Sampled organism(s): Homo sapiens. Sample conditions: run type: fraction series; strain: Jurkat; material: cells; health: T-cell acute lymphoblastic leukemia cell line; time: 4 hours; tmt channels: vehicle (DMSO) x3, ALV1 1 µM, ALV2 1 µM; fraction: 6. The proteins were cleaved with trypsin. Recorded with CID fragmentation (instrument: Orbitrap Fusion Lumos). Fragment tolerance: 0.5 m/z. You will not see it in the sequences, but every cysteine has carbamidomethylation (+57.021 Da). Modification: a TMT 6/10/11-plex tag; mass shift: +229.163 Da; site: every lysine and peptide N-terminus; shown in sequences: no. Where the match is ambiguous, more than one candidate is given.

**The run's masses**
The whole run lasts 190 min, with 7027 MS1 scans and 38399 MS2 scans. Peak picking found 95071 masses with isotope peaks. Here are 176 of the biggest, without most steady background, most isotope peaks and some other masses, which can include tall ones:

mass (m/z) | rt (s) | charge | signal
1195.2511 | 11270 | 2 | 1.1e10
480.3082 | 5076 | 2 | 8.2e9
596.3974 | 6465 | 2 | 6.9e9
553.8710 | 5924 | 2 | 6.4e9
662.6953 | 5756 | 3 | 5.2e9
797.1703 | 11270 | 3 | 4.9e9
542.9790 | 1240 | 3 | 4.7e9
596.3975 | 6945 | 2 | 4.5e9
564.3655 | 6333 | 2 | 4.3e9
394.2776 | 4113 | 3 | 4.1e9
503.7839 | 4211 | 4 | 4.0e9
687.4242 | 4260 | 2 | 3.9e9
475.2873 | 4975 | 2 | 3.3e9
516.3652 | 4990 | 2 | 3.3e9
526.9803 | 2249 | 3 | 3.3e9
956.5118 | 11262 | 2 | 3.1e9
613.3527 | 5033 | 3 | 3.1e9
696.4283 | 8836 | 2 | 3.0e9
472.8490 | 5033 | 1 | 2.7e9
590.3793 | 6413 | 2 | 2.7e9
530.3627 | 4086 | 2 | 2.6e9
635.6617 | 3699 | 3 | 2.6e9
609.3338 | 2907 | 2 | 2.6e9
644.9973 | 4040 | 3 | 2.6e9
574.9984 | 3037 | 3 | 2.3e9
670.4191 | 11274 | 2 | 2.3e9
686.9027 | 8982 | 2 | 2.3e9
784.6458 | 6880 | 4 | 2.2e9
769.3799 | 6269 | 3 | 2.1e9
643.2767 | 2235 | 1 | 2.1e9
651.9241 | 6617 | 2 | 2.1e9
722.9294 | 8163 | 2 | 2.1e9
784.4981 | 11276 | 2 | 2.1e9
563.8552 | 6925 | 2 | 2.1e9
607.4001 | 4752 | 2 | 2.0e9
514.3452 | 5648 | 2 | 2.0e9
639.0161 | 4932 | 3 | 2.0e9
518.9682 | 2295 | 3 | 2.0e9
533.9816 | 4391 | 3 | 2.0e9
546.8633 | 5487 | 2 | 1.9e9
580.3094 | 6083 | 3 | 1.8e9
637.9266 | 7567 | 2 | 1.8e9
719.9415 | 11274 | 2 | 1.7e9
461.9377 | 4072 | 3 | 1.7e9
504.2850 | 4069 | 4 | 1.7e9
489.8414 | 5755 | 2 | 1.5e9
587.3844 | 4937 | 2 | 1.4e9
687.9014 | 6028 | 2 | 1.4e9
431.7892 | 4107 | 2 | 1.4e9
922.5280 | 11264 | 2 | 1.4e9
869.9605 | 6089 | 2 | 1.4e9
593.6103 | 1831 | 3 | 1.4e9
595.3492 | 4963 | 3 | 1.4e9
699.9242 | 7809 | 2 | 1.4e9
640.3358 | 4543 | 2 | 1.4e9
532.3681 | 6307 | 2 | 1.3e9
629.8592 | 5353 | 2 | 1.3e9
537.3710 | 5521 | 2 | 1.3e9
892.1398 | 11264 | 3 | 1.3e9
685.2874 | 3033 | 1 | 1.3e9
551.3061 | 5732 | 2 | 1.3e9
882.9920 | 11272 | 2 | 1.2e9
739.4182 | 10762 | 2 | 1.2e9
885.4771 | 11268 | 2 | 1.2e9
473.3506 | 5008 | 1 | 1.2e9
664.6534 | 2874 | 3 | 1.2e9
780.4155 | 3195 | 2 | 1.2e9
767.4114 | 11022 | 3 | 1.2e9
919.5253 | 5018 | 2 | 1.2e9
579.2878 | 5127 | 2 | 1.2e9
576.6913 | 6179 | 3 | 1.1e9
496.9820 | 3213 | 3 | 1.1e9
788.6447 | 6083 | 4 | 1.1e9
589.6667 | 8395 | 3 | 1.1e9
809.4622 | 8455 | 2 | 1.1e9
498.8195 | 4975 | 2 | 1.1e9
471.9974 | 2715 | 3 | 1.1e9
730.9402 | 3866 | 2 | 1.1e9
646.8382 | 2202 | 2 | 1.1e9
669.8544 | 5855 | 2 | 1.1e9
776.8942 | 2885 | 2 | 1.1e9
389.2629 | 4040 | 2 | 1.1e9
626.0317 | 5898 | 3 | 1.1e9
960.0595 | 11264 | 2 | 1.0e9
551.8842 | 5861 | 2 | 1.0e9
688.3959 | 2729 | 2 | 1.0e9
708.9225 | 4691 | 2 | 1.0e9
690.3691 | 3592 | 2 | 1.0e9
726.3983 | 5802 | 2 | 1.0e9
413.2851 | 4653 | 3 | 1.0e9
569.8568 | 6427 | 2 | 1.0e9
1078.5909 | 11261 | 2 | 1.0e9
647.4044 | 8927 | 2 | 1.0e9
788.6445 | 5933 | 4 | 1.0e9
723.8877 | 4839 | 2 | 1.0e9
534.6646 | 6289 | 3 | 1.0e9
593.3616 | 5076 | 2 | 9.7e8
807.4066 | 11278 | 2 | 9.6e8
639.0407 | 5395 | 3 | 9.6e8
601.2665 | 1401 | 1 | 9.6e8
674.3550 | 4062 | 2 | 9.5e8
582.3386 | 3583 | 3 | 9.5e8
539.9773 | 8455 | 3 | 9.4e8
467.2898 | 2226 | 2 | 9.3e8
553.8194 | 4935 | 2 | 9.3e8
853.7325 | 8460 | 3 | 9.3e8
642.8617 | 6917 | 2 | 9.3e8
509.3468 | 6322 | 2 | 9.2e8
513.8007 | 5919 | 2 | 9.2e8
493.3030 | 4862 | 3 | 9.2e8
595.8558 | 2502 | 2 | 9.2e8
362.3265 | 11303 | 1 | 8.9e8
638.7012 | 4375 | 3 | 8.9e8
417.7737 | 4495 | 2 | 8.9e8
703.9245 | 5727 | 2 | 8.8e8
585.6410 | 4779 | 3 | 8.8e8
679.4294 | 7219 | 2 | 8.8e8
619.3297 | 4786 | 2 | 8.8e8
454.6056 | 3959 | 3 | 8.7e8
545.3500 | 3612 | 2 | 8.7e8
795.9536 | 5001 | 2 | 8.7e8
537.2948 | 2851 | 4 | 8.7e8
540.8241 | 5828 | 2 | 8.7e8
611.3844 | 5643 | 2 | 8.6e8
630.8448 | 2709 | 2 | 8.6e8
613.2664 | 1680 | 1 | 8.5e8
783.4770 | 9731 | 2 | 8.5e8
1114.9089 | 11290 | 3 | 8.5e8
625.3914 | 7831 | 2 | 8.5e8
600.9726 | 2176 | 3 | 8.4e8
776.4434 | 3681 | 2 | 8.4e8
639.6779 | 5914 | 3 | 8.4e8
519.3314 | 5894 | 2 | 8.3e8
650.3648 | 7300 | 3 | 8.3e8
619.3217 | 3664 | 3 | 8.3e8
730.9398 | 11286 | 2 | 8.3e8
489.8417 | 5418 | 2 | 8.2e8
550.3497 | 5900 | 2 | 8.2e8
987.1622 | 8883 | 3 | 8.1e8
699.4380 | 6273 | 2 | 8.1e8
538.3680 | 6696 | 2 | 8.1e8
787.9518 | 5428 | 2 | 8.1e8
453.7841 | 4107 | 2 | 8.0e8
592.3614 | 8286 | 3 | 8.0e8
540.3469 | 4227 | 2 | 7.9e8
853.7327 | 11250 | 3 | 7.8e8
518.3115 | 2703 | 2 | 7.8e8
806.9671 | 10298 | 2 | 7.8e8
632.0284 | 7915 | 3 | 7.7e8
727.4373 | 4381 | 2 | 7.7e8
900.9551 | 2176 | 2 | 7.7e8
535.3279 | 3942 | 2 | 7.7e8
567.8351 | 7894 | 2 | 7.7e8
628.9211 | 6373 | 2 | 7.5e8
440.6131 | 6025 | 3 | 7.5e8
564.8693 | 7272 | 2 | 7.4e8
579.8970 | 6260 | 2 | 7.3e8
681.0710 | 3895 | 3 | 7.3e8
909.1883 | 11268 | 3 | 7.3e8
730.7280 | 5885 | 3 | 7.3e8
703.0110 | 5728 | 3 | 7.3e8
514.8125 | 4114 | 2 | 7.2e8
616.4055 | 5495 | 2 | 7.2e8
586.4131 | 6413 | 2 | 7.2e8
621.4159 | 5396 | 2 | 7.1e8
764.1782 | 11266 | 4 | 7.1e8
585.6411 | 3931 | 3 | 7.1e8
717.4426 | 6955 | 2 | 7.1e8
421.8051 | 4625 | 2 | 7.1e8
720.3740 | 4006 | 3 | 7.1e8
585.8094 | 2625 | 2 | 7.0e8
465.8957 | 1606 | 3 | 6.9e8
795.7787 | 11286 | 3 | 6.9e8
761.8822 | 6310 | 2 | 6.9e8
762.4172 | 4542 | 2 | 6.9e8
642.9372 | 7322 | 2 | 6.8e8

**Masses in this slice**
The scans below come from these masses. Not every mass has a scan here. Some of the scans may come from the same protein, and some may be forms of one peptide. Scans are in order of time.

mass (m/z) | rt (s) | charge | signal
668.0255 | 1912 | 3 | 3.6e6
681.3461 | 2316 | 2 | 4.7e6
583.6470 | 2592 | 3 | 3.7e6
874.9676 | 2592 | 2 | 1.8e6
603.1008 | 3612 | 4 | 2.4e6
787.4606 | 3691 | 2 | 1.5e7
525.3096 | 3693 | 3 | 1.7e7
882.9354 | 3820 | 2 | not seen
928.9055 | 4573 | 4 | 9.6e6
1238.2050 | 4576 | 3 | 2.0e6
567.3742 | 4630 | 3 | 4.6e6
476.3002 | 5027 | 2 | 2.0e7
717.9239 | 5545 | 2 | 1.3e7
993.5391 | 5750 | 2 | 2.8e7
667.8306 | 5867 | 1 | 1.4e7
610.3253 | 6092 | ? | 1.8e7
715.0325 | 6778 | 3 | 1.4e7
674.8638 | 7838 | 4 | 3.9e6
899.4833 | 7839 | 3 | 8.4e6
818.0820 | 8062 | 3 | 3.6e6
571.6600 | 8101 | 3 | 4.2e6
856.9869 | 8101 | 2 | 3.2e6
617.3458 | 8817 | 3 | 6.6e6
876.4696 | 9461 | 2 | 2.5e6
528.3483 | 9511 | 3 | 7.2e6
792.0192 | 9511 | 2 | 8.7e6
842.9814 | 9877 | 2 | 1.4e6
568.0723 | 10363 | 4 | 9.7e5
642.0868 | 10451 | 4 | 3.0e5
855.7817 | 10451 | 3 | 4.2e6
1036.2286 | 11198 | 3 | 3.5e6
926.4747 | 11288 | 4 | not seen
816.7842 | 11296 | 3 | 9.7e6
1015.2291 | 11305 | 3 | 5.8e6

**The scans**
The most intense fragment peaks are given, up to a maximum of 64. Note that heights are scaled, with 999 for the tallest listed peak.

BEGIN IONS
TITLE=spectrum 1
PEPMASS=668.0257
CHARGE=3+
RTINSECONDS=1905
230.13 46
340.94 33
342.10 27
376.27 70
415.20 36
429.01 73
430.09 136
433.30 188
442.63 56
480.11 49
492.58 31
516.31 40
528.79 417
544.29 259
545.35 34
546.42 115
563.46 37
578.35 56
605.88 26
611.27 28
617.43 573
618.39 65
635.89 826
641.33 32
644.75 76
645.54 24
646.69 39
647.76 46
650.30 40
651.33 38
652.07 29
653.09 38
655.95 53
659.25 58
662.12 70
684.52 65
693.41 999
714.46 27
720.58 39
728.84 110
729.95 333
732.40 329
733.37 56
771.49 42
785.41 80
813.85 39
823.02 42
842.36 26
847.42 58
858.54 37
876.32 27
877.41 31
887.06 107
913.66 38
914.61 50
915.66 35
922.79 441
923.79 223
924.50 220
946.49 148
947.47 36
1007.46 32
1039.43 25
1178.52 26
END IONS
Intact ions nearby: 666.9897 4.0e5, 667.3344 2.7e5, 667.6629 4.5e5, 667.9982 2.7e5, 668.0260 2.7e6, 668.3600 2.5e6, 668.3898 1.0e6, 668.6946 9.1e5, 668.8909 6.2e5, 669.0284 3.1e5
ID: GQEPSRGDVDDALGK (secure, 99%)
From: ER degradation-enhancing alpha-mannosidase-like protein 3 (EDEM3, Q9BZQ6)
Peak identities: 376.27 = y1; 433.30 = y2; 516.31 = a3; 528.79 = b8++; 544.29 = b3; 545.35 = b3 isotope; 546.42 = y3; 578.35 = b9++; 617.43 = y4; 618.39 = y4 isotope; 635.89 = b10++; 641.33 = b4; 693.41 = b11++; 714.46 = y5-H2O; 728.84 = b12++; 729.95 = y12++; 732.40 = y5; 733.37 = y5 isotope; 785.41 = b13++ or y13-H2O++; 813.85 = b14++; 847.42 = y6; 858.54 = y14++; 924.50 = b7-NH3; 946.49 = y7; 947.47 = y7 isotope

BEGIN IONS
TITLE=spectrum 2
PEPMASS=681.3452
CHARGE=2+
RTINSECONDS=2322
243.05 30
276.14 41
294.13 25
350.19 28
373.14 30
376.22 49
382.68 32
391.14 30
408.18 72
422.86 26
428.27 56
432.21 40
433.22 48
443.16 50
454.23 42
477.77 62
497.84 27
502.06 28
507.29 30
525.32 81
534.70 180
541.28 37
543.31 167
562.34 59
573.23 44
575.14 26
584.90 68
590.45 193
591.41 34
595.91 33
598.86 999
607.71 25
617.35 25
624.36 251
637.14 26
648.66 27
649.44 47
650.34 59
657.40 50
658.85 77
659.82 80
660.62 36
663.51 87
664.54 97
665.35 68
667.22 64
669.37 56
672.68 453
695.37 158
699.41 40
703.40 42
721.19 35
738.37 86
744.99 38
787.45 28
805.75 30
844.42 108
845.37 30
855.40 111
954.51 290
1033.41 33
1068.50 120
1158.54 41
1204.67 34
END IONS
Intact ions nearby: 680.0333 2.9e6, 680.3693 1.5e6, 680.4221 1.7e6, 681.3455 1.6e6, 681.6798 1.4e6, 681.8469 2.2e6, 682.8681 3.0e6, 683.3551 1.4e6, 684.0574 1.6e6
ID: SHAVACVNQF (secure, 99%)
From: Transportin-1 (TNPO1, Q92973)
Peak identities: 276.14 = y2-H2O; 294.13 = y2; 391.14 = y3-NH3; 408.18 = y3; 454.23 = b2; 525.32 = b3; 534.70 = b8++; 598.86 = b9++; 624.36 = b4; 650.34 = y5-NH3; 667.22 = y5; 672.68 = prec-H2O++; 695.37 = b5; 738.37 = y6; 855.40 = b6; 954.51 = b7; 1068.50 = b8

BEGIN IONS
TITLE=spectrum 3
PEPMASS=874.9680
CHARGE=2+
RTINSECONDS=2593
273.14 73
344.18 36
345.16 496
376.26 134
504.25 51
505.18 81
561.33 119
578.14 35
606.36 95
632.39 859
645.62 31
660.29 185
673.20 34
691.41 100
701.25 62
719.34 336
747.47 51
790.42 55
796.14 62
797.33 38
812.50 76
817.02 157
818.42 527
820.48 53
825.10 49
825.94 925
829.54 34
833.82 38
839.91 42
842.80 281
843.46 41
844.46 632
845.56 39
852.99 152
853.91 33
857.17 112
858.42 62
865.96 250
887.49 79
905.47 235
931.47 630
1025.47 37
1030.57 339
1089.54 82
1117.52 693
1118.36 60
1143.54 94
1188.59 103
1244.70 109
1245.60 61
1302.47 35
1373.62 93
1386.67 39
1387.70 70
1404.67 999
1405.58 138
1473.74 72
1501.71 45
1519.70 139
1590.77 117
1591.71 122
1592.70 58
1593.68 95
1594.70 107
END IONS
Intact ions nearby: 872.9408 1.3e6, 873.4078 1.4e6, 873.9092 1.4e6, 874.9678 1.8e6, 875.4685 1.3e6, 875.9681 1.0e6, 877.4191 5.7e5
ID: N[Deamidated]CTIVSPDAGGAK (secure, 99%)
From: Ribose-phosphate pyrophosphokinase 1 (PRPS1, P60891)
Peak identities: 345.16 = b1; 376.26 = y1; 504.25 = y3; 505.18 = b2; 561.33 = y4; 578.14 = a3; 606.36 = b3; 632.39 = y5; 691.41 = a4; 701.25 = b4-H2O; 719.34 = b4; 747.47 = y6; 790.42 = a5; 818.42 = b5; 844.46 = y7; 845.56 = y7 isotope; 865.96 = prec-H2O++; 887.49 = b6-H2O; 905.47 = b6; 931.47 = y8; 1030.57 = y9; 1089.54 = a8; 1117.52 = b8; 1118.36 = b8 isotope; 1143.54 = y10; 1188.59 = b9; 1244.70 = y11; 1245.60 = b10; 1302.47 = b11; 1373.62 = b12; 1386.67 = y12-H2O; 1387.70 = y12-NH3; 1404.67 = y12; 1405.58 = y12 isotope

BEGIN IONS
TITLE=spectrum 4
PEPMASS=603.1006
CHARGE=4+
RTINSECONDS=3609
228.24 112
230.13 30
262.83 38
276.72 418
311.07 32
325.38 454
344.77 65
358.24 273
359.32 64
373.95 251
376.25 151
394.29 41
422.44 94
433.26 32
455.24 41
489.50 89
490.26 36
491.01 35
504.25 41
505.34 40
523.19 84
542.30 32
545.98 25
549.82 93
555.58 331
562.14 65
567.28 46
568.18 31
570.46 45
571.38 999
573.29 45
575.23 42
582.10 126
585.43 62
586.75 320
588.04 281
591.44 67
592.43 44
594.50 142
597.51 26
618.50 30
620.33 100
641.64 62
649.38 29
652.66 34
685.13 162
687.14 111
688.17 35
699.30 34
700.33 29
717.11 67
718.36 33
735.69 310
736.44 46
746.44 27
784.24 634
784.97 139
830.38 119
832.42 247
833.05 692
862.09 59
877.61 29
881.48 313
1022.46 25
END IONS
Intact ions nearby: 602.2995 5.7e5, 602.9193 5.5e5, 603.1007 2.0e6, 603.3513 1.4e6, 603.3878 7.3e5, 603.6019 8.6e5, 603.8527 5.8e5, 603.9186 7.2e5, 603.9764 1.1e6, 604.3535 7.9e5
ID: QPPPPPPPPHLSLHPSAGK (secure, 99%)
From: Trinucleotide repeat-containing gene 6C protein (TNRC6C, Q9HCJ0)
Peak identities: 228.24 = b2++; 276.72 = b3++; 325.38 = b4++; 358.24 = b1; 373.95 = b5++; 376.25 = y1; 422.44 = b6++; 433.26 = y2; 455.24 = b2; 504.25 = y3; 523.19 = y13+++; 555.58 = y14+++; 588.04 = y15+++; 591.44 = y4; 620.33 = y16+++; 649.38 = b4; 687.14 = y11++; 735.69 = y12++; 736.44 = b12++; 746.44 = b5; 784.24 = y13++; 832.42 = y14++; 881.48 = y15++

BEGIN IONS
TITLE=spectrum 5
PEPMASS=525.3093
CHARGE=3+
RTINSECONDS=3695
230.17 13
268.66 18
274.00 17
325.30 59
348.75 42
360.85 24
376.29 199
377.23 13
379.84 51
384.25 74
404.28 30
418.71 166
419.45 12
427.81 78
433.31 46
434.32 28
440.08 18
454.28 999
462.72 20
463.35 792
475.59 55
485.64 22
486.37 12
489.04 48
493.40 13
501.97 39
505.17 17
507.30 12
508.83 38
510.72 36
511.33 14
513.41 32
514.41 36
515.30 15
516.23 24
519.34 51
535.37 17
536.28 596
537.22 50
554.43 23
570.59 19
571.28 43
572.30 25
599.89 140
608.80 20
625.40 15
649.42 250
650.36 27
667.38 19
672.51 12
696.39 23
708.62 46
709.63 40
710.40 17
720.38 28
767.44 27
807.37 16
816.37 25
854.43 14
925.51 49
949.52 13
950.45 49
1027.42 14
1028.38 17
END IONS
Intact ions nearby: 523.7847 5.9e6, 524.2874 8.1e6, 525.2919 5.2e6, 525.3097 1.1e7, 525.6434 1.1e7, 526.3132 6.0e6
ID: AGAPVAASALCK (secure, 99%)
From: Trinucleotide repeat-containing gene 6C protein (TNRC6C, Q9HCJ0)
Peak identities: 325.30 = y3++; 348.75 = b6++; 360.85 = y4++; 376.29 = y1; 377.23 = y1 isotope; 384.25 = b7++; 404.28 = y5++; 418.71 = b8-H2O++; 427.81 = b8++; 454.28 = b9-H2O++; 463.35 = b9++; 536.28 = y2; 537.22 = y2 isotope; 599.89 = b11++ or y10-H2O++; 649.42 = y3; 650.36 = y3 isotope; 696.39 = b6; 720.38 = y4; 767.44 = b7; 925.51 = b9

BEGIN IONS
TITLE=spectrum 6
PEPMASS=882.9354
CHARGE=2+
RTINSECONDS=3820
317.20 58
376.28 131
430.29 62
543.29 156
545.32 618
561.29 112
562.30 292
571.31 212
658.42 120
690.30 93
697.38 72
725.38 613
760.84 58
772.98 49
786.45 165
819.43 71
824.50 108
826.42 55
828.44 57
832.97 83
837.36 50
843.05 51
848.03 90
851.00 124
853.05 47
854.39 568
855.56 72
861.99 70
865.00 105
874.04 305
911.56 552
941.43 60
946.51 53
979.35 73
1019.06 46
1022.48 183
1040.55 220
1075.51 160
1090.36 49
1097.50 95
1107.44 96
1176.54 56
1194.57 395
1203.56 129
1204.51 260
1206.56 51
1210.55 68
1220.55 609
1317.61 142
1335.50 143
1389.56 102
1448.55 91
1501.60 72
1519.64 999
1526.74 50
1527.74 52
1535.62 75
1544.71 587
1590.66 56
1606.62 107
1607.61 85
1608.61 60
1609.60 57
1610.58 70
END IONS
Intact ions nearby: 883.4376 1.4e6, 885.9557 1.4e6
ID: SLDIQCEELSDAR (secure, 99%)
From: Ribonuclease inhibitor (RNH1, P13489)
Peak identities: 317.20 = b1; 430.29 = b2; 543.29 = y5-H2O; 545.32 = b3; 561.29 = y5; 658.42 = b4; 690.30 = y6; 786.45 = b5; 819.43 = y7; 874.04 = prec-H2O++; 946.51 = b6; 979.35 = y8; 1075.51 = b7; 1090.36 = y9-NH3; 1107.44 = y9; 1176.54 = a8; 1203.56 = y10-NH3; 1204.51 = b8; 1220.55 = y10; 1317.61 = b9; 1335.50 = y11; 1448.55 = y12; 1501.60 = b11-H2O; 1519.64 = b11; 1590.66 = b12

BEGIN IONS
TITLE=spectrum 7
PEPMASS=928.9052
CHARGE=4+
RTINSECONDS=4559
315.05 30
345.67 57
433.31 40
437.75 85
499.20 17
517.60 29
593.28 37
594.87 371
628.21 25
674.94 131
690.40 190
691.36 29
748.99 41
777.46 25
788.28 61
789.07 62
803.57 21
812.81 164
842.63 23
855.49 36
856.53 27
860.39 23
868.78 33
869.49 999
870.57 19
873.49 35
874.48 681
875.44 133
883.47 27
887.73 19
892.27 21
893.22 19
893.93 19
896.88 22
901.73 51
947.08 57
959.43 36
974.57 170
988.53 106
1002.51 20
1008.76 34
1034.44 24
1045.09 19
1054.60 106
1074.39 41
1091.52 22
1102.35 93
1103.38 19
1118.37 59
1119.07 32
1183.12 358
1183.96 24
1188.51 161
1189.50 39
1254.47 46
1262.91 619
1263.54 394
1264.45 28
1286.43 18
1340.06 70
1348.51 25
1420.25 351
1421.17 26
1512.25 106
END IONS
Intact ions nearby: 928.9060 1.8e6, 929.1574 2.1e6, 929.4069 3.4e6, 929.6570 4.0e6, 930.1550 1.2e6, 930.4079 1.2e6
ID: CNVCECHSGYQLPLCQECPGCPSPCGK (secure, 99%)
From: Integrin beta-2 (ITGB2, P05107)
Peak identities: 345.67 = y4++; 433.31 = y2; 437.75 = y6++; 593.28 = y3; 594.87 = y9++; 674.94 = y10++; 690.40 = y4; 691.36 = y4 isotope; 748.99 = b10++; 777.46 = y5; 803.57 = y12++; 812.81 = b11++; 869.49 = b12++; 874.48 = y6; 875.44 = y6 isotope; 883.47 = y13++; 892.27 = b5; 974.57 = b14++; 988.53 = y15++; 1054.60 = b15++; 1091.52 = y8; 1183.12 = b17++; 1188.51 = y9; 1262.91 = y20++ or b18++; 1340.06 = b20++; 1348.51 = y10; 1420.25 = b21++; 1512.25 = b23++

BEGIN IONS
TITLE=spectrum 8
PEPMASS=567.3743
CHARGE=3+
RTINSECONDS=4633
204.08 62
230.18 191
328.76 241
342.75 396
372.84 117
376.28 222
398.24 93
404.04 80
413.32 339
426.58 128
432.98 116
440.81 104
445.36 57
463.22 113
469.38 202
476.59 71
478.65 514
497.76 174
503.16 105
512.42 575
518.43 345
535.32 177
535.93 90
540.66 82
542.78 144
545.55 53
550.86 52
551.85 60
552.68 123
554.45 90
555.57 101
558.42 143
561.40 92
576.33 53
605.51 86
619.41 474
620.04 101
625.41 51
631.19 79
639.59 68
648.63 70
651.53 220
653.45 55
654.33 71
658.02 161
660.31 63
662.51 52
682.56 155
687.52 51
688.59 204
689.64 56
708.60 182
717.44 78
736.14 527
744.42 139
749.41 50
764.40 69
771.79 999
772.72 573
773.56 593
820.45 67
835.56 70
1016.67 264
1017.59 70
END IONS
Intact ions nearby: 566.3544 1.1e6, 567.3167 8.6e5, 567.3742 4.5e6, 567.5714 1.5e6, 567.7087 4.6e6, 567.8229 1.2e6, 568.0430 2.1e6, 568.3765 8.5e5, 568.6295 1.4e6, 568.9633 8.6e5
ID: unassigned

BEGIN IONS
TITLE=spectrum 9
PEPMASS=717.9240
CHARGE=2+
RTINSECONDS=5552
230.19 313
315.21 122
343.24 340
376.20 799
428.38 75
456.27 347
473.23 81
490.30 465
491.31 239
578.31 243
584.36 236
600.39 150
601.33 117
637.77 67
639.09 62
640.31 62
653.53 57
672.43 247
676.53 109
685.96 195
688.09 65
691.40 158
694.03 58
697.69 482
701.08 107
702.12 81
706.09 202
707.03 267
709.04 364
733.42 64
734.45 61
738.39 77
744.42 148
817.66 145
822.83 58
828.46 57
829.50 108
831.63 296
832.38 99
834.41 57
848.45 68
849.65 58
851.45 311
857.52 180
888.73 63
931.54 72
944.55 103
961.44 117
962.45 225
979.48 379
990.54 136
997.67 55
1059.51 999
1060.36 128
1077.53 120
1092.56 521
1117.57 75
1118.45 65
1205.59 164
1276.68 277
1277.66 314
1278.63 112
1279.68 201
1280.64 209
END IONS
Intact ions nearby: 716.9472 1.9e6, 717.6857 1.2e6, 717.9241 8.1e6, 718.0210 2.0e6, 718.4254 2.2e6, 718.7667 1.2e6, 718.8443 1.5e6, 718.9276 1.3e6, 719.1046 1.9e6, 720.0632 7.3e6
ID: LIQCLSDK (secure, 99%)
From: Transportin-1 (TNPO1, Q92973) (or a close relative)
Peak identities: 315.21 = a1; 343.24 = b1; 376.20 = y1; 428.38 = a2; 456.27 = b2; 473.23 = y2-H2O; 490.30 = y6++; 491.31 = y2; 578.31 = y3; 584.36 = b3; 691.40 = y4; 709.04 = prec-H2O++; 744.42 = b4; 829.50 = a5; 834.41 = y5-NH3; 851.45 = y5; 857.52 = b5; 944.55 = b6; 961.44 = y6-H2O; 962.45 = y6-NH3; 979.48 = y6; 1059.51 = b7; 1060.36 = b7 isotope; 1092.56 = y7

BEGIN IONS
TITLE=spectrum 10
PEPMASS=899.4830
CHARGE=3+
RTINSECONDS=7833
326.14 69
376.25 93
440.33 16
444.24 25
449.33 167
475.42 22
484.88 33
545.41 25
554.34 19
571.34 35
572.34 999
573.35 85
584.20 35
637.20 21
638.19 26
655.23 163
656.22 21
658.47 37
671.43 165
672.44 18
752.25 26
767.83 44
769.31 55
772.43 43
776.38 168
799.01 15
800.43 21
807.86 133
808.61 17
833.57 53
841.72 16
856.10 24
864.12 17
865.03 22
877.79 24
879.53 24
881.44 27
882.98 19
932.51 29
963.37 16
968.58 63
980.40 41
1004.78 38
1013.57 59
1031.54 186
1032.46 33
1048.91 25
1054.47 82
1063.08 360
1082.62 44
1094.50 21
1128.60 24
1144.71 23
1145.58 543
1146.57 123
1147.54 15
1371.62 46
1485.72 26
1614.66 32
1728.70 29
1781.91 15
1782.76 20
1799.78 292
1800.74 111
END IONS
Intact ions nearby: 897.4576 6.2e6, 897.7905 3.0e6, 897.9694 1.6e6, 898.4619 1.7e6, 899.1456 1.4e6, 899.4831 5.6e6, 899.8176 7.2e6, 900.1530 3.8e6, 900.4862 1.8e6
ID: TLTLNCVNPENENAPEVPVK (secure, 99%)
From: Plexin-A1 (PLXNA1, Q9UIW2)
Peak identities: 376.25 = y1; 444.24 = b2; 449.33 = y6++; 475.42 = y2; 484.88 = y7++; 545.41 = b3; 554.34 = y3-H2O; 572.34 = y3; 573.35 = y3 isotope; 658.47 = b4; 671.43 = y4; 672.44 = y4 isotope; 772.43 = b5; 776.38 = y12++; 800.43 = y5; 807.86 = b12++; 833.57 = y13++; 856.10 = b13-H2O++; 865.03 = b13++; 879.53 = y6-H2O; 932.51 = b6; 968.58 = y7; 1031.54 = b7; 1032.46 = b7 isotope; 1054.47 = b17-H2O++ or b17-NH3++; 1063.08 = b17++; 1082.62 = y8; 1128.60 = b8-NH3; 1145.58 = b8; 1146.57 = b8 isotope; 1371.62 = b10; 1485.72 = b11; 1614.66 = b12; 1728.70 = b13; 1799.78 = b14; 1800.74 = b14 isotope

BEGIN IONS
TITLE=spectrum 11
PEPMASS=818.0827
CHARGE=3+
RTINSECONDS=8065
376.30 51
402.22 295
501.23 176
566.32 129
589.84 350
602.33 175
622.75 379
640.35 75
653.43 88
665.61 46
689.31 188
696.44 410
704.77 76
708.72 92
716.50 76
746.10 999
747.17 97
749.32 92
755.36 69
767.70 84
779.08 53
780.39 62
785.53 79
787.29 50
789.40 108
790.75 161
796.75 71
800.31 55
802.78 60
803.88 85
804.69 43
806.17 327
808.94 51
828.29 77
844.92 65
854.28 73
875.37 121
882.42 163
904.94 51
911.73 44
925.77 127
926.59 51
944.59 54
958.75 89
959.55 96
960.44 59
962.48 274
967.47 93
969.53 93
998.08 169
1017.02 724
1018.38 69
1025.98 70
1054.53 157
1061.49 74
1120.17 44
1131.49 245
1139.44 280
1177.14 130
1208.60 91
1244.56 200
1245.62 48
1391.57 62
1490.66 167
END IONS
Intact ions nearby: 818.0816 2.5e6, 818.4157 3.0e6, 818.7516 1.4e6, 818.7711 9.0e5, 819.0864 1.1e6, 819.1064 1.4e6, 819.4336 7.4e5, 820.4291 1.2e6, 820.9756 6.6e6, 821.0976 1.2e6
ID: SCGTNPDGIIFVSEGSTVNLR (secure, 99%)
From: Metal transporter CNNM4 (CNNM4, Q6P4Q7)
Peak identities: 402.22 = y3; 501.23 = y4; 566.32 = b9++; 602.33 = y5; 622.75 = b10++; 689.31 = y6; 696.44 = b11++; 746.10 = b12++ or y14++; 749.32 = b5; 780.39 = b13-H2O++; 789.40 = b13++; 803.88 = y15++; 828.29 = b6-H2O; 844.92 = b14-H2O++; 875.37 = y8; 882.42 = b15++; 925.77 = b16++; 962.48 = y9; 967.47 = b17-H2O++; 1017.02 = b18-H2O++; 1018.38 = b8; 1025.98 = b18++; 1061.49 = y10; 1131.49 = b9; 1139.44 = b20++; 1208.60 = y11; 1244.56 = b10; 1245.62 = b10 isotope; 1391.57 = b11; 1490.66 = b12

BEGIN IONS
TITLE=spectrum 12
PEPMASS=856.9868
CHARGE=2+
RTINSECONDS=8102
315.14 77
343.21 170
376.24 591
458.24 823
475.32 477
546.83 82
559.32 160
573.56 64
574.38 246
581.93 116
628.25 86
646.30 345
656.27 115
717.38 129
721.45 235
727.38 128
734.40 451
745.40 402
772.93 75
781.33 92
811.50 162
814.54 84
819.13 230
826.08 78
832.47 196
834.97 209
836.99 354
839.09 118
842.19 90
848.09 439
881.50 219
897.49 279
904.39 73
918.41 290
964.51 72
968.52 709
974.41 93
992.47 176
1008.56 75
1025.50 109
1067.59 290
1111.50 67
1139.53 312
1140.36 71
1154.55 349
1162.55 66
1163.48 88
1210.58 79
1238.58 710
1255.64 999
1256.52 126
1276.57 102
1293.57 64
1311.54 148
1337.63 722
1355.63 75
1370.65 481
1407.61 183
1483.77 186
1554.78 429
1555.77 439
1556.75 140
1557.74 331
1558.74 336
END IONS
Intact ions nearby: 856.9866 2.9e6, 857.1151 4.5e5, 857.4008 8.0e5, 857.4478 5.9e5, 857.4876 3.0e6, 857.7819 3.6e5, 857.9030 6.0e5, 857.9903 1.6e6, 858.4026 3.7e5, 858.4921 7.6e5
ID: LDTSVSCFVVK (secure, 99%)
From: UV radiation resistance-associated gene protein (UVRAG, Q9P2Y5)
Peak identities: 315.14 = a1; 343.21 = b1; 376.24 = y1; 458.24 = b2; 475.32 = y2; 559.32 = b3; 574.38 = y3; 628.25 = b4-H2O or y9++; 646.30 = b4; 717.38 = a5; 721.45 = y4; 727.38 = b5-H2O; 745.40 = b5; 832.47 = b6; 848.09 = prec-H2O++; 881.50 = y5; 964.51 = a7; 968.52 = y6; 974.41 = b7-H2O; 992.47 = b7; 1067.59 = y7; 1111.50 = a8; 1139.53 = b8; 1140.36 = b8 isotope; 1154.55 = y8; 1210.58 = a9; 1238.58 = b9; 1255.64 = y9; 1256.52 = y9 isotope; 1337.63 = b10; 1370.65 = y10

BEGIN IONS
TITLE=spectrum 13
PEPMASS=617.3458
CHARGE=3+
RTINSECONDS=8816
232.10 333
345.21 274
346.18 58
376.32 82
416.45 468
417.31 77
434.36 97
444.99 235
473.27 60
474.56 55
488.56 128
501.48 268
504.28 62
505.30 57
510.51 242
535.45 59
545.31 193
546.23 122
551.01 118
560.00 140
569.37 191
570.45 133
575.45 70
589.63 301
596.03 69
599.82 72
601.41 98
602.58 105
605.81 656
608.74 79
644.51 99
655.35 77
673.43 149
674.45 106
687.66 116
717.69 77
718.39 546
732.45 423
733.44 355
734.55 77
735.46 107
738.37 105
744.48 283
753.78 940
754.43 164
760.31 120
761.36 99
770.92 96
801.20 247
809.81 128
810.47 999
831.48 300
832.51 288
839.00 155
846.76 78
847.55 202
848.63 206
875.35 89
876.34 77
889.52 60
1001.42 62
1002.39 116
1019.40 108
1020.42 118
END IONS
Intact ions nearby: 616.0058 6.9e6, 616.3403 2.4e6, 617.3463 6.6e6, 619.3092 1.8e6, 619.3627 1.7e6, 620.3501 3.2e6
ID: ILLYVGSDSQEALGR (secure, 99%)
From: Biotin--protein ligase (HLCS, P50747)
Peak identities: 232.10 = y2; 345.21 = y3; 416.45 = b5++ or y4; 488.56 = b7++; 510.51 = y10++; 545.31 = y5; 560.00 = y11++; 569.37 = b3; 589.63 = b9++; 644.51 = b10-H2O++; 655.35 = y6-H2O; 673.43 = y6; 718.39 = b11++; 732.45 = b4; 744.48 = b12-H2O++; 753.78 = b12++; 754.43 = y14++; 760.31 = y7; 831.48 = b5; 875.35 = y8; 1001.42 = y10-H2O; 1002.39 = y10-NH3; 1019.40 = y10

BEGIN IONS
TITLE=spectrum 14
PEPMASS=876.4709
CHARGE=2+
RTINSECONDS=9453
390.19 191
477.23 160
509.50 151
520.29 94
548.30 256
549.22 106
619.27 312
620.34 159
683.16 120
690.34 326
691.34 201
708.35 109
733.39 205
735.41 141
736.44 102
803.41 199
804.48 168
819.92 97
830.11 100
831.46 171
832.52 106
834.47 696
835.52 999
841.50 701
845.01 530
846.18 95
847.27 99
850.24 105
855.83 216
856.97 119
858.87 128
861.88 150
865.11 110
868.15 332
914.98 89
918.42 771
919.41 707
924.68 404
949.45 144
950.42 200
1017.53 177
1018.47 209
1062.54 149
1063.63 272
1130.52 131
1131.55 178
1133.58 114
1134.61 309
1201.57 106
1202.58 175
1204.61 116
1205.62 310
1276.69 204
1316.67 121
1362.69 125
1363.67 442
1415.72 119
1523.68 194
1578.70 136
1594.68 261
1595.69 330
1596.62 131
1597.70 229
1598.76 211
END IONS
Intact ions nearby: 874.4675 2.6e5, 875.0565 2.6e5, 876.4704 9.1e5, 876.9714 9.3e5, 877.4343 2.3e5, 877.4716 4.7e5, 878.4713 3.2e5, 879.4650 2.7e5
ID: CSAAALDVLANVYR (secure, 99%)
From: Transportin-1 (TNPO1, Q92973)
Peak identities: 390.19 = b1; 477.23 = b2; 520.29 = a3; 548.30 = b3; 549.22 = b3 isotope; 619.27 = b4; 620.34 = b4 isotope; 690.34 = b5; 735.41 = y6; 803.41 = b6; 834.47 = y7; 918.42 = b7; 949.45 = y8; 1017.53 = b8; 1062.54 = y9; 1130.52 = b9; 1133.58 = y10; 1201.57 = b10; 1204.61 = y11; 1362.69 = y13

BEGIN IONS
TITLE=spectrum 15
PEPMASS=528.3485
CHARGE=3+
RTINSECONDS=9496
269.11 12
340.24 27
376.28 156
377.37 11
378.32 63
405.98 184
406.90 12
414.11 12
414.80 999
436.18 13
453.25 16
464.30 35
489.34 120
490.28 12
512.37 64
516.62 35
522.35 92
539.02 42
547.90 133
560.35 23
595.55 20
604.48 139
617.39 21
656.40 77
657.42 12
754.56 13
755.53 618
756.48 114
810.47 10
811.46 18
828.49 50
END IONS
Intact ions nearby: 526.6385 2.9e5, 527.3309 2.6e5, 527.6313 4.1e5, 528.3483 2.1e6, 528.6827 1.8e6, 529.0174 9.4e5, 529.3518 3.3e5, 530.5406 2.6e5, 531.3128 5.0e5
ID: SLLLVPNGALK (secure, 99%)
From: COMM domain-containing protein 7 (COMMD7, Q86VX2)
Peak identities: 376.28 = y1; 377.37 = y1 isotope; 378.32 = b5++; 414.80 = y6++; 464.30 = y7++; 489.34 = y2; 490.28 = y2 isotope; 522.35 = prec-H2O+++; 539.02 = b9-H2O++; 547.90 = b9++; 560.35 = y3; 595.55 = b10-H2O++; 604.48 = b10++; 617.39 = y4; 656.40 = b4; 657.42 = b4 isotope; 755.53 = b5; 756.48 = b5 isotope; 828.49 = y6

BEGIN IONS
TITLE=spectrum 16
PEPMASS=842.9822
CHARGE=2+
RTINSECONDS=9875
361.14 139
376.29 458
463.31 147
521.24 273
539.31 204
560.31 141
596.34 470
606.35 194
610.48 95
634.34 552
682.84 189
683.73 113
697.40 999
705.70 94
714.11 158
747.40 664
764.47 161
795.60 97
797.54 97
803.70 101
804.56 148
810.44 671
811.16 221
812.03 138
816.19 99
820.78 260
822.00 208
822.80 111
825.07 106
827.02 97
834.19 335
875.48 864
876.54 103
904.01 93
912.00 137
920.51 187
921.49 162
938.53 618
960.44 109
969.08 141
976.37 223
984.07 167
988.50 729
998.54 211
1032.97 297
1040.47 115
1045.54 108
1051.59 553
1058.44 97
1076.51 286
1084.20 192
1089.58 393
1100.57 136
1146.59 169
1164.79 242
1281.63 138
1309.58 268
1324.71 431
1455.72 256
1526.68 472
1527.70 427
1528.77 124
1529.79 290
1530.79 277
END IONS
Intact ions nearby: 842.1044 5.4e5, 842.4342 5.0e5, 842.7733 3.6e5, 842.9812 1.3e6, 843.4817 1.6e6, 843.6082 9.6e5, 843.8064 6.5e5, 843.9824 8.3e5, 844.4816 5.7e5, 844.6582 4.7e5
ID: MCLLQITGYK (secure, 99%)
From: ELMO domain-containing protein 2 (ELMOD2, Q8IZ81)
Peak identities: 361.14 = b1; 376.29 = y1; 521.24 = b2; 539.31 = y2; 596.34 = y3; 606.35 = a3; 634.34 = b3; 697.40 = y4; 747.40 = b4; 810.44 = y5; 834.19 = prec-H2O++; 875.48 = b5; 876.54 = b5 isotope; 920.51 = y6-H2O; 938.53 = y6; 988.50 = b6; 1051.59 = y7; 1089.58 = b7; 1146.59 = b8; 1164.79 = y8; 1281.63 = a9; 1309.58 = b9; 1324.71 = y9

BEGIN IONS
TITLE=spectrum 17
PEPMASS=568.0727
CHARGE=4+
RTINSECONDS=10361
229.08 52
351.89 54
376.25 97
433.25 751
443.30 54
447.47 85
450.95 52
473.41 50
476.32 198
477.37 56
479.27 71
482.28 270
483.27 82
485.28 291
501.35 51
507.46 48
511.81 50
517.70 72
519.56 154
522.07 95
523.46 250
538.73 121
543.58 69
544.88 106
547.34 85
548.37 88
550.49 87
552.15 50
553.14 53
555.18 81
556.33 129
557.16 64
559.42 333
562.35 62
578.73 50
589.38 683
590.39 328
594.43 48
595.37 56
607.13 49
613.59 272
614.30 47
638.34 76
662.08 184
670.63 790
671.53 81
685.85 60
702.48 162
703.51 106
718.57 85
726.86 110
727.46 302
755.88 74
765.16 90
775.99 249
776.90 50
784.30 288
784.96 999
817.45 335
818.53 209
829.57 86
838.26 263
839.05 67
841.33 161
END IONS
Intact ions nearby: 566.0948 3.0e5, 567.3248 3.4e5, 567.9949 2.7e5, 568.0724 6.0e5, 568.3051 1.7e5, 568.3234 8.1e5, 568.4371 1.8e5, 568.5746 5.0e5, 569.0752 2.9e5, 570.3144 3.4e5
ID: VFLIDLNSTHGTFLGHIR (secure, 99%)
From: Nuclear inhibitor of protein phosphatase 1 (PPP1R8, Q12972)
Peak identities: 476.32 = b2; 477.37 = b2 isotope; 482.28 = y4; 483.27 = y4 isotope; 519.56 = y9++; 589.38 = b3; 590.39 = b3 isotope; 595.37 = y5; 613.59 = y11++; 670.63 = y12++; 702.48 = b4; 726.86 = y13++; 784.30 = y14++; 817.45 = b5; 818.53 = b5 isotope; 838.26 = b13++

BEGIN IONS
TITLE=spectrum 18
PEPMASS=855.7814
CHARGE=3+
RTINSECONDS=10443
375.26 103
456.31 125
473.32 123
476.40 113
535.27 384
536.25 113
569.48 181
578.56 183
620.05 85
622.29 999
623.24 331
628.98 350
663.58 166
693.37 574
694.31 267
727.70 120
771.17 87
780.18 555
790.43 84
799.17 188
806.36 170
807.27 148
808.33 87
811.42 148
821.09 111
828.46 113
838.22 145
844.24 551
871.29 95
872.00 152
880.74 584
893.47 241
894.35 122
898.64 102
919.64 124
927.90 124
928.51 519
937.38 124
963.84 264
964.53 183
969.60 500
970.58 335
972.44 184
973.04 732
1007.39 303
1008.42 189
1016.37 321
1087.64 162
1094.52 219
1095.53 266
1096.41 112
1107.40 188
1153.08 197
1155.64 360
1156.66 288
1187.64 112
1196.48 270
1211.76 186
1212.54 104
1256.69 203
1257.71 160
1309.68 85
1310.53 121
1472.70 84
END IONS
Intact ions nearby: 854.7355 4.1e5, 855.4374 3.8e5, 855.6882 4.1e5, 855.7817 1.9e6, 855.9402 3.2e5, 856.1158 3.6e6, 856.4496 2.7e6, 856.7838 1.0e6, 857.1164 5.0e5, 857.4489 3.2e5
ID: LILNQSAWTSQSNSLASCLSR (secure, 99%)
From: Ubiquitin carboxyl-terminal hydrolase 38 (USP38, Q8NB14)
Peak identities: 375.26 = y3; 456.31 = b2; 535.27 = y4; 536.25 = y4 isotope; 569.48 = b3; 622.29 = y5; 623.24 = y5 isotope; 628.98 = b9++; 663.58 = b10-H2O++; 693.37 = y6; 694.31 = y6 isotope; 780.18 = b12++; 799.17 = y14++; 806.36 = y7; 811.42 = b5; 880.74 = b14++; 893.47 = y8; 894.35 = y8 isotope; 898.64 = b6; 969.60 = b7; 970.58 = b7 isotope; 972.44 = b16++; 1007.39 = y9; 1008.42 = y9 isotope; 1016.37 = b17++; 1094.52 = y10; 1153.08 = b19++; 1155.64 = b8; 1156.66 = b8 isotope; 1256.69 = b9; 1257.71 = b9 isotope; 1309.68 = y12

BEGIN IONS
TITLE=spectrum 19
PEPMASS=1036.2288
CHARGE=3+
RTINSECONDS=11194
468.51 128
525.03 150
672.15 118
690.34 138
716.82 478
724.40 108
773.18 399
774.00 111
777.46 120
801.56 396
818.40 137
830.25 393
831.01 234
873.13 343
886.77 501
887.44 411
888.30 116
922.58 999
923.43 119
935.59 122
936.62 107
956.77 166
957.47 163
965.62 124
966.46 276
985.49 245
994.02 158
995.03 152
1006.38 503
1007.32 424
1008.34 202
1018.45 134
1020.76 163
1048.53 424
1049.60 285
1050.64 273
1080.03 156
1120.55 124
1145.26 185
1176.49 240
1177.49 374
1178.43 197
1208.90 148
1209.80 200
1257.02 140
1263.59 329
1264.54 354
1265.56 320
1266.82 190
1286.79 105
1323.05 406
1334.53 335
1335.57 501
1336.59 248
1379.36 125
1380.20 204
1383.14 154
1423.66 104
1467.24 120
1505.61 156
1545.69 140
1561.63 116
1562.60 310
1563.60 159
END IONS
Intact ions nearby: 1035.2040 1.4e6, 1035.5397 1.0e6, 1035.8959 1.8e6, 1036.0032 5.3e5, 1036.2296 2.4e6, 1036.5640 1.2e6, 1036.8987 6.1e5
ID: LPLSHSALPSQALGGIASGLGMQNLNSSR as its M+1 isotope (secure, 98%)
From: Trinucleotide repeat-containing gene 6C protein (TNRC6C, Q9HCJ0)
Peak identities: 525.03 = b8++; 690.34 = y6; 716.82 = b12++; 724.40 = y14++; 773.18 = b13++; 777.46 = b5; 801.56 = b14++; 818.40 = y7; 830.25 = b15++; 873.13 = y18++; 886.77 = b16++; 935.59 = b7; 965.62 = b18++; 985.49 = b19-NH3++ or b19-H2O++; 994.02 = b19++; 1006.38 = y9; 1048.53 = b8; 1049.60 = b8 isotope; 1176.49 = y11; 1208.90 = b23++; 1263.59 = y12; 1334.53 = y13; 1379.36 = b26++; 1561.63 = y16

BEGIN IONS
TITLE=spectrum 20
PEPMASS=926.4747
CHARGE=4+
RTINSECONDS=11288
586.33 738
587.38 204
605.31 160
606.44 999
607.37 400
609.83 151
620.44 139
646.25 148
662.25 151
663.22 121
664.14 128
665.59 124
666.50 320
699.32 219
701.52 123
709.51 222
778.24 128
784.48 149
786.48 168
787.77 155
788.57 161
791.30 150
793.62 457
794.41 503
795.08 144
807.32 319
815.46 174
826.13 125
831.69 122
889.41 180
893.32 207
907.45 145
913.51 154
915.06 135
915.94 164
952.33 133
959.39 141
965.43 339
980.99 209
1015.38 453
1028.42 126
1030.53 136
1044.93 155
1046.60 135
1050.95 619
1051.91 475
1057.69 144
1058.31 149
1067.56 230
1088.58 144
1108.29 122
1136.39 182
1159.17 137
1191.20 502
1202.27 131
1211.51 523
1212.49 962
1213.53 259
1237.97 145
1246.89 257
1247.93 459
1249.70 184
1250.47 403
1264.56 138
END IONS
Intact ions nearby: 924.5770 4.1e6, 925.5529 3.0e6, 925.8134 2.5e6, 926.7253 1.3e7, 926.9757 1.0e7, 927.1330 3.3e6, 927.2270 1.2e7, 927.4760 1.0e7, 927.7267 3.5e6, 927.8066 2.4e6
ID: DLFPLLECLSSVATALQSGFLPYCEPVYQR (probable, 90%)
From: Transportin-1 (TNPO1, Q92973) (or a close relative)
Peak identities: 605.31 = b3; 606.44 = y9++; 662.25 = y5; 791.30 = y6; 815.46 = b5; 1015.38 = y17++; 1050.95 = y18++; 1057.69 = b7; 1211.51 = y9; 1246.89 = b21++

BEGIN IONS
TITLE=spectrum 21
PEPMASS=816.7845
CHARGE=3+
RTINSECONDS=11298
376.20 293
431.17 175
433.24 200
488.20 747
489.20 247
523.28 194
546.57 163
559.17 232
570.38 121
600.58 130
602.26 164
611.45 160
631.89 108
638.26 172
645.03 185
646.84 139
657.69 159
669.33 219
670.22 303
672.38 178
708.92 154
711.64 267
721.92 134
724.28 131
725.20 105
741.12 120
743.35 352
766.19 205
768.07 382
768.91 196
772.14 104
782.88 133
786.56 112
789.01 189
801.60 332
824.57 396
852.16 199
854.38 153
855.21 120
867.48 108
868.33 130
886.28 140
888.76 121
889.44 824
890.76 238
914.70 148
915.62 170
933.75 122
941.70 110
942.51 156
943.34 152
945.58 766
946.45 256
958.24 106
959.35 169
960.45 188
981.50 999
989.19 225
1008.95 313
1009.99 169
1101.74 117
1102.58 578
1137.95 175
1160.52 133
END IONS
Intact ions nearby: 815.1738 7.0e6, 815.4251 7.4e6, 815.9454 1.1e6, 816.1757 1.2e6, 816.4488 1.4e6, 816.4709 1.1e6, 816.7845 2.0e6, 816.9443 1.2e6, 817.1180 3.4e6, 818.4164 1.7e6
ID: MAAVLEYLTAEILELAGNAAR (probable, 90%)
From: Histone H2A type 2-A (H2AC18, Q6FI13) (or a close relative)
Peak identities: 431.17 = y4; 488.20 = y5; 489.20 = y5 isotope; 559.17 = y6; 602.26 = b4; 646.84 = b10++; 672.38 = y7; 711.64 = b11++; 768.07 = b12++; 801.60 = y8; 824.57 = b13++; 867.48 = y16++; 889.44 = b14++; 945.58 = b15++; 981.50 = b16++; 1008.95 = y19++; 1102.58 = b19++ or b8-H2O

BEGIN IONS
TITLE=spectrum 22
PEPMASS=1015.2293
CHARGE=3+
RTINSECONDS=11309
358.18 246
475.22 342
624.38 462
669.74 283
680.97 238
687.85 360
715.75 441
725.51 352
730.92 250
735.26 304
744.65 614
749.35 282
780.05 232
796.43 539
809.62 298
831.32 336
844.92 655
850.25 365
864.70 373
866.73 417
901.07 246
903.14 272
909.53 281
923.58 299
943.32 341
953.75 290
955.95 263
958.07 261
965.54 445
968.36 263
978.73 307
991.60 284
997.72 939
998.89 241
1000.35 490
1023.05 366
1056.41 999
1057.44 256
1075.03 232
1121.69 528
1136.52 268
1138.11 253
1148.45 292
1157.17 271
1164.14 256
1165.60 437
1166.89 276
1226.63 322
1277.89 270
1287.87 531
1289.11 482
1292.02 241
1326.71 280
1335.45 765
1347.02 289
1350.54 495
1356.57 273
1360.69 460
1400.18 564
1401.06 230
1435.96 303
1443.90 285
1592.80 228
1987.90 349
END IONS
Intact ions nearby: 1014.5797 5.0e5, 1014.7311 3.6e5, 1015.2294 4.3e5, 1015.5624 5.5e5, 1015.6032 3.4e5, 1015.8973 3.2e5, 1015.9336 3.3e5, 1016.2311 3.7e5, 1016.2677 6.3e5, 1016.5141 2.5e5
ID: DFMIVALDLLSGLAEGLGGNIEQLVAR (uncertain, 60%)
From: Transportin-1 (TNPO1, Q92973), if the peptide is right
Peak identities: 358.18 = y6++; 669.74 = y13-NH3++ or y13-H2O++; 680.97 = b10++; 809.62 = b13++; 844.92 = b14++; 909.53 = b15++; 955.95 = y19++; 1023.05 = b18++; 1056.41 = y10; 1057.44 = y10 isotope; 1165.60 = b21++; 1226.63 = y12; 1350.54 = y26++ or b24++; 1360.69 = b10; 1400.18 = b25++; 1987.90 = b17

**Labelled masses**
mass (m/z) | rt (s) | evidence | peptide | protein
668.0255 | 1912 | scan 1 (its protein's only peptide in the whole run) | GQEPSRGDVDDALGK | EDEM3 (rests on one peptide)
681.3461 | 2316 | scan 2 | SHAVACVNQF | TNPO1
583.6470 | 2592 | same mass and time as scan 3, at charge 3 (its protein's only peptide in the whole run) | N[Deamidated]CTIVSPDAGGAK | PRPS1 (rests on one peptide)
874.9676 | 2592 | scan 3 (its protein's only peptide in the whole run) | N[Deamidated]CTIVSPDAGGAK | PRPS1 (rests on one peptide)
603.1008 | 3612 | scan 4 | QPPPPPPPPHLSLHPSAGK | TNRC6C
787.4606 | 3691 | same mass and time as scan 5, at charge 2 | AGAPVAASALCK | TNRC6C
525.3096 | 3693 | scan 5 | AGAPVAASALCK | TNRC6C
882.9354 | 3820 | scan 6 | SLDIQCEELSDAR | RNH1
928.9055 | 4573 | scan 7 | CNVCECHSGYQLPLCQECPGCPSPCGK | ITGB2
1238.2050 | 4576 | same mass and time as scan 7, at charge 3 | CNVCECHSGYQLPLCQECPGCPSPCGK | ITGB2
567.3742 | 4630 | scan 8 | no label | -
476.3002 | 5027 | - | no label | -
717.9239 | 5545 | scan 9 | LIQCLSDK | TNPO1 (or a close relative)
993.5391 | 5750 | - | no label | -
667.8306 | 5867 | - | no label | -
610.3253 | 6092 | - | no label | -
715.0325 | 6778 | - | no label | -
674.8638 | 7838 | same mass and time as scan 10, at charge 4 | TLTLNCVNPENENAPEVPVK | PLXNA1
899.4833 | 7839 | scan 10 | TLTLNCVNPENENAPEVPVK | PLXNA1
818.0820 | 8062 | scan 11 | SCGTNPDGIIFVSEGSTVNLR | CNNM4
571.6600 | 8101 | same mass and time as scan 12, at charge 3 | LDTSVSCFVVK | UVRAG
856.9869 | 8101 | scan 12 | LDTSVSCFVVK | UVRAG
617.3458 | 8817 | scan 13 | ILLYVGSDSQEALGR | HLCS
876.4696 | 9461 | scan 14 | CSAAALDVLANVYR | TNPO1
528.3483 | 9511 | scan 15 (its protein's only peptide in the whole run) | SLLLVPNGALK | COMMD7 (rests on one peptide)
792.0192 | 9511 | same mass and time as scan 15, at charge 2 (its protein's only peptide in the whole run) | SLLLVPNGALK | COMMD7 (rests on one peptide)
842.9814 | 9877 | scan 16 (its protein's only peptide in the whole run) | MCLLQITGYK | ELMOD2 (rests on one peptide)
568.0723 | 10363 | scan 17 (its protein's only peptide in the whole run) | VFLIDLNSTHGTFLGHIR | PPP1R8 (rests on one peptide)
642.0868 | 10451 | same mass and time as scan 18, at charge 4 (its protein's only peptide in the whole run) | LILNQSAWTSQSNSLASCLSR | USP38 (rests on one peptide)
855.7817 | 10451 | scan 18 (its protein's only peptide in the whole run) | LILNQSAWTSQSNSLASCLSR | USP38 (rests on one peptide)
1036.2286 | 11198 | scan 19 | LPLSHSALPSQALGGIASGLGMQNLNSSR as its M+1 isotope | TNRC6C
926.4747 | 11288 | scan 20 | DLFPLLECLSSVATALQSGFLPYCEPVYQR | TNPO1 (or a close relative)
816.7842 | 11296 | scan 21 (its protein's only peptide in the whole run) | MAAVLEYLTAEILELAGNAAR | H2AC18 (or a close relative) (rests on one peptide)
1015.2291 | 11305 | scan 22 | DFMIVALDLLSGLAEGLGGNIEQLVAR (uncertain) | TNPO1, if the peptide is right

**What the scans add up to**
- Scans 2, 9, 14 and 20: 4 peptides of Transportin-1 (TNPO1, Q92973). These scans cover residues 200-209, 386-399, 451-458 and 590-619 of its 898 residues. 2 of the peptides could also come from a close relative. Scan 22 may belong here too.
- Scans 4, 5 and 19: 3 peptides of Trinucleotide repeat-containing gene 6C protein (TNRC6C, Q9HCJ0). These scans cover residues 1065-1076, 1248-1276 and 1421-1439 of its 1936 residues.